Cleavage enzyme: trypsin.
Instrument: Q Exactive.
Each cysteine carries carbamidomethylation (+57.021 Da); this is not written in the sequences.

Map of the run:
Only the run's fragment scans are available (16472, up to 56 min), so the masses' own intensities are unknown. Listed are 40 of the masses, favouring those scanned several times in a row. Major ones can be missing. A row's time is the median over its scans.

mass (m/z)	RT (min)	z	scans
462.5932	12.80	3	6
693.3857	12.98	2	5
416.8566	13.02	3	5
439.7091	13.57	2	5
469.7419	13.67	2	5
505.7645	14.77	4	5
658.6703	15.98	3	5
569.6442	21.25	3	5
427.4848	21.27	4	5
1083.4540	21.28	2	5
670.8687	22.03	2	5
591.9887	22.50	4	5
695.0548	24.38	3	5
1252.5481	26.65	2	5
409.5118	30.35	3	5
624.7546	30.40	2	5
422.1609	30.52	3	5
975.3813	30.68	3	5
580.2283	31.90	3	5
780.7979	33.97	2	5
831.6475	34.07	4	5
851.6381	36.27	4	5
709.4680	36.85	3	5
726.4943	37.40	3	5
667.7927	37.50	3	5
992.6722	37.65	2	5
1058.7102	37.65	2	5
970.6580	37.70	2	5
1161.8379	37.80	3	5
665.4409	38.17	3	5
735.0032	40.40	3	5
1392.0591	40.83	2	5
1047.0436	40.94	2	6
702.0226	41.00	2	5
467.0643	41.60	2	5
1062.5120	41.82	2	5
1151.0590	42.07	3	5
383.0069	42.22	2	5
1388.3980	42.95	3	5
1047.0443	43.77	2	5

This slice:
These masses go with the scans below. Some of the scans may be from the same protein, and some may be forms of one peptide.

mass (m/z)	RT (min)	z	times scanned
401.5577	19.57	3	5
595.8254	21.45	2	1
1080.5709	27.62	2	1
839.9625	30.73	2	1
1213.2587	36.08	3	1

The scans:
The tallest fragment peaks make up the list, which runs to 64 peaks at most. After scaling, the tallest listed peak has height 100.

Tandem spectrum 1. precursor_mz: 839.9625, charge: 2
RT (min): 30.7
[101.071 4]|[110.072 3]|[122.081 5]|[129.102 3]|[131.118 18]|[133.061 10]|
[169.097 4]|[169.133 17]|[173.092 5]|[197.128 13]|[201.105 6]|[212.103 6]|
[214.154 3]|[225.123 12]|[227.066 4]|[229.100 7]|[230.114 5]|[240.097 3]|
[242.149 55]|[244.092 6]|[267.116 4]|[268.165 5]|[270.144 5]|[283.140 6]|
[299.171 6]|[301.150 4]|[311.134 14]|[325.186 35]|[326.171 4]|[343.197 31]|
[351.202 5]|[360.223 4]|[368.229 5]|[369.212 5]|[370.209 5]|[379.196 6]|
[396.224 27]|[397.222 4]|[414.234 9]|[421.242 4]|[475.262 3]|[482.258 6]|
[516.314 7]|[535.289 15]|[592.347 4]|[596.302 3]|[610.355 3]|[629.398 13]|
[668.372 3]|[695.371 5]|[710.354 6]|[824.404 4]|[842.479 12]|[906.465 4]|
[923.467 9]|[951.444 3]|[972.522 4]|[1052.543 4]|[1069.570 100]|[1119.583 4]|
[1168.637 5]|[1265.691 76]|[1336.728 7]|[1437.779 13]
Candidate: LQTAPVPMPDLKNVR (90%)
Fragment matches: 1069.570 is y9, 1265.691 is y11, 242.149 is b2, 325.186 is b3-H2O, 343.197 is b3, 396.224 is b4-H2O, 169.133 is PV-CO internal, 535.289 is y9 2+, 197.128 is PV internal, 629.398 is y5, 1437.779 is y13, 225.123 is b2-NH3, 414.234 is b4, 1336.728 is y12, 516.314 is y4, 229.100 is PM internal, 212.103 is QT-H2O internal, 201.105 is PM-CO internal, 283.140 is QTA-H2O internal, 1168.637 is y10, 270.144 is TAP internal, 173.092 is TA internal, 230.114 is QT internal, 369.212 is TAPV internal, 268.165 is APV internal, 326.171 is b3-NH3, 169.097 is AP internal, 592.347 is b6-H2O, 301.150 is QTA internal, 421.242 is y7 2+, 1052.543 is y9-NH3, 972.522 is y8, 101.071 is immonium Q, 214.154 is a2, 610.355 is b6

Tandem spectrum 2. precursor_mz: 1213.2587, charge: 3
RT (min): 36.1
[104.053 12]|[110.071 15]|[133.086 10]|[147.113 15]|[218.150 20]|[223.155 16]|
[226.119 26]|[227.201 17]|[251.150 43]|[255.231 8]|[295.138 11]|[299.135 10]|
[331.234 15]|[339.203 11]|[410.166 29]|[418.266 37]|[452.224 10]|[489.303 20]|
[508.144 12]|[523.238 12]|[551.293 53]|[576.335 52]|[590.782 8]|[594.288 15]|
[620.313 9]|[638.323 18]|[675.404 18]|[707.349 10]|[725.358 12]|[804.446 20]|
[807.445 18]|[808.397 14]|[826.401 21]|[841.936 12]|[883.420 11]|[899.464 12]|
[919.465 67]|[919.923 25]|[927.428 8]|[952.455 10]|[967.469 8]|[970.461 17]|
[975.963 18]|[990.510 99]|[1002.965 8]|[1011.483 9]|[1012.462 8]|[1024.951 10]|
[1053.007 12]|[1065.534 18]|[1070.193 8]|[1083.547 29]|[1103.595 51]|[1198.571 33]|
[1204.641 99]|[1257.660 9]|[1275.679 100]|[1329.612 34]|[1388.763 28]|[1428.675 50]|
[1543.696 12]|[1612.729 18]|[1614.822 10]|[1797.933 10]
Candidate: HLSNVSSTGSIDMVDS[+79.9663]PQLATLADEVSASLAKQGK selected as M+1 (95%)
Fragment matches: 551.293 is b5, 1428.675 is b14, 251.150 is b2, 1329.612 is b13, 1198.571 is b12, 1083.547 is b11, 826.401 is b8, 1065.534 is b11-H2O, 638.323 is b6, 975.963 is b19-H3PO4 2+, 1612.729 is b16-H3PO4, 970.461 is b10, 223.155 is a2, 110.071 is immonium H, 147.113 is y1, 808.397 is b8-H2O, 104.053 is immonium M, 725.358 is b7, 508.144 is DS[+79.9663]PQ internal, 1543.696 is b15, 883.420 is b9, 339.203 is PQL internal, 452.224 is b4, 707.349 is b7-H2O, 952.455 is b10-H2O, 1024.951 is b19 2+, 620.313 is b6-H2O, 1011.483 is b20-H3PO4 2+, 590.782 is b12-H2O 2+

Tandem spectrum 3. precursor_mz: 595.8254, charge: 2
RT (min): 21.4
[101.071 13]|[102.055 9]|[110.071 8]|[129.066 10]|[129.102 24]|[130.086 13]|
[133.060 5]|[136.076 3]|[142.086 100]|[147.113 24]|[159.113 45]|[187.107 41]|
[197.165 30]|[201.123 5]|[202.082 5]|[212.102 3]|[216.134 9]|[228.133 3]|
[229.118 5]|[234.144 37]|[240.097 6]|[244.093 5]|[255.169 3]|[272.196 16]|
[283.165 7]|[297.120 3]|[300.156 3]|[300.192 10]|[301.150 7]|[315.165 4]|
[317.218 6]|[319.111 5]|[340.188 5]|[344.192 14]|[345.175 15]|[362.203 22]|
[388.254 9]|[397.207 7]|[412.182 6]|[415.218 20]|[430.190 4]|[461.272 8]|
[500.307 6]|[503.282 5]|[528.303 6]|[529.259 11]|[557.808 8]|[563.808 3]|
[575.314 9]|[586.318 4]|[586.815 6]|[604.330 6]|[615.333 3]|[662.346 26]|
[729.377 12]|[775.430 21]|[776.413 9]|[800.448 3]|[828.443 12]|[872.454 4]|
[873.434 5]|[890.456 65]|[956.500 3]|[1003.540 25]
Candidate: VSLDLERETK selected as M+1 (99%)
Fragment matches: 890.456 is y7, 159.113 is a2, 187.107 is b2, 662.346 is y5, 1003.540 is y8, 129.102 is y1-H2O, 147.113 is y1, 775.430 is y6, 415.218 is b4, 272.196 is a3, 130.086 is y1-NH3, 300.192 is b3, 102.055 is immonium E, 397.207 is b4-H2O, 528.303 is b5, 500.307 is a5, 586.815 is prec-NH3 2+, 873.434 is y7-NH3, 229.118 is LD internal, 201.123 is SL internal, 586.318 is prec-H2O 2+, 872.454 is y7-H2O

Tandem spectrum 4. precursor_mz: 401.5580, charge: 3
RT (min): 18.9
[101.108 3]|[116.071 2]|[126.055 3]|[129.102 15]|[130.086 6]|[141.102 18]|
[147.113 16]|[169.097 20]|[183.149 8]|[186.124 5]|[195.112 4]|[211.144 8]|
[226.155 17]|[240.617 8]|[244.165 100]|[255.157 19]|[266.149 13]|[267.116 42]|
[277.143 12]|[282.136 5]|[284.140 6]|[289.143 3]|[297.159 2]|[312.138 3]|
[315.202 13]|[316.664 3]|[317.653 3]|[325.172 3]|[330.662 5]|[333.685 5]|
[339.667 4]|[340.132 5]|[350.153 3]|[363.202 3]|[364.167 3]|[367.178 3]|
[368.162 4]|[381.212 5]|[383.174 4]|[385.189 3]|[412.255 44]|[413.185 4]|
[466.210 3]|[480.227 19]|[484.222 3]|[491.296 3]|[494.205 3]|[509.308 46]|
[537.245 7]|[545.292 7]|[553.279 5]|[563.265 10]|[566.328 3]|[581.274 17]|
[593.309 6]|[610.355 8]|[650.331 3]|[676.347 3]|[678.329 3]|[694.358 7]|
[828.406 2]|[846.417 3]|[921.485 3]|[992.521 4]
Candidate: [-17.0265]-QAPQASKPPAPK (90%)
Fragment matches: 244.165 is y2, 509.308 is y5, 412.255 is y4, 169.097 is AP internal, 255.157 is y5 2+, 141.102 is AP-CO internal, 226.155 is y2-H2O, 147.113 is y1, 129.102 is y1-H2O, 315.202 is y3, 266.149 is PPA internal, 130.086 is y1-NH3, 195.112 is PP internal, 676.347 is b7-H2O, 363.202 is PPAP internal, 101.108 is immonium K

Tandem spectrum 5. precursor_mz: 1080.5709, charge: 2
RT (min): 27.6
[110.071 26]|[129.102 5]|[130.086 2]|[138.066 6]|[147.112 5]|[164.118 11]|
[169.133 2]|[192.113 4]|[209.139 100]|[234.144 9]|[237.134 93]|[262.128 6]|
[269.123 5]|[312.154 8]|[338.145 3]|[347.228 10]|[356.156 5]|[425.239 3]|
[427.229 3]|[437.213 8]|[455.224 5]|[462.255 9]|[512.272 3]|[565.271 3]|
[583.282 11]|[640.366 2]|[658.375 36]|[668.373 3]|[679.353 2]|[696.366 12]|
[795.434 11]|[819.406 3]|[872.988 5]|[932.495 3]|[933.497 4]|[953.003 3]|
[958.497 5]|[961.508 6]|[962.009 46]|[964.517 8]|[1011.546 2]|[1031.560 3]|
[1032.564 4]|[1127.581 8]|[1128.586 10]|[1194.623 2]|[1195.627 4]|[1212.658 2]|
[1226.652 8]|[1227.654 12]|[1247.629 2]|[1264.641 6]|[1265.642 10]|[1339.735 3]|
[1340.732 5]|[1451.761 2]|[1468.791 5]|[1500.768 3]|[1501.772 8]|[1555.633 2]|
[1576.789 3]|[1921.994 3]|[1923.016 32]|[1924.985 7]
Candidate: HVPGRGSVQIVY[+79.9663]KPVDLSK selected as M+1 (98%)
Fragment matches: 209.139 is a2, 237.134 is b2, 962.009 is y17 2+, 658.375 is y6, 1923.016 is y17, 110.071 is immonium H, 347.228 is y3, 234.144 is y2, 462.255 is y4, 312.154 is PVD internal, 1501.772 is b13, 1468.791 is y12, 129.102 is y1-H2O, 147.112 is y1, 1032.564 is b10 isotope, 425.239 is PVDL internal, 1031.560 is b10, 953.003 is y17-H2O 2+, 512.272 is PVDLS internal, 130.086 is y1-NH3, 640.366 is y6-H2O, 1451.761 is y12-NH3, 1011.546 is y18 2+

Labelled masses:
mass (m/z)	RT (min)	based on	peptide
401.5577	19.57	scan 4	[-17.0265]-QAPQASKPPAPK
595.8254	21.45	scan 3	VSLDLERETK selected as M+1
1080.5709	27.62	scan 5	HVPGRGSVQIVY[+79.9663]KPVDLSK selected as M+1
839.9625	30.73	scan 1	LQTAPVPMPDLKNVR
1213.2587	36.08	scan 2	HLSNVSSTGSIDMVDS[+79.9663]PQLATLADEVSASLAKQGK selected as M+1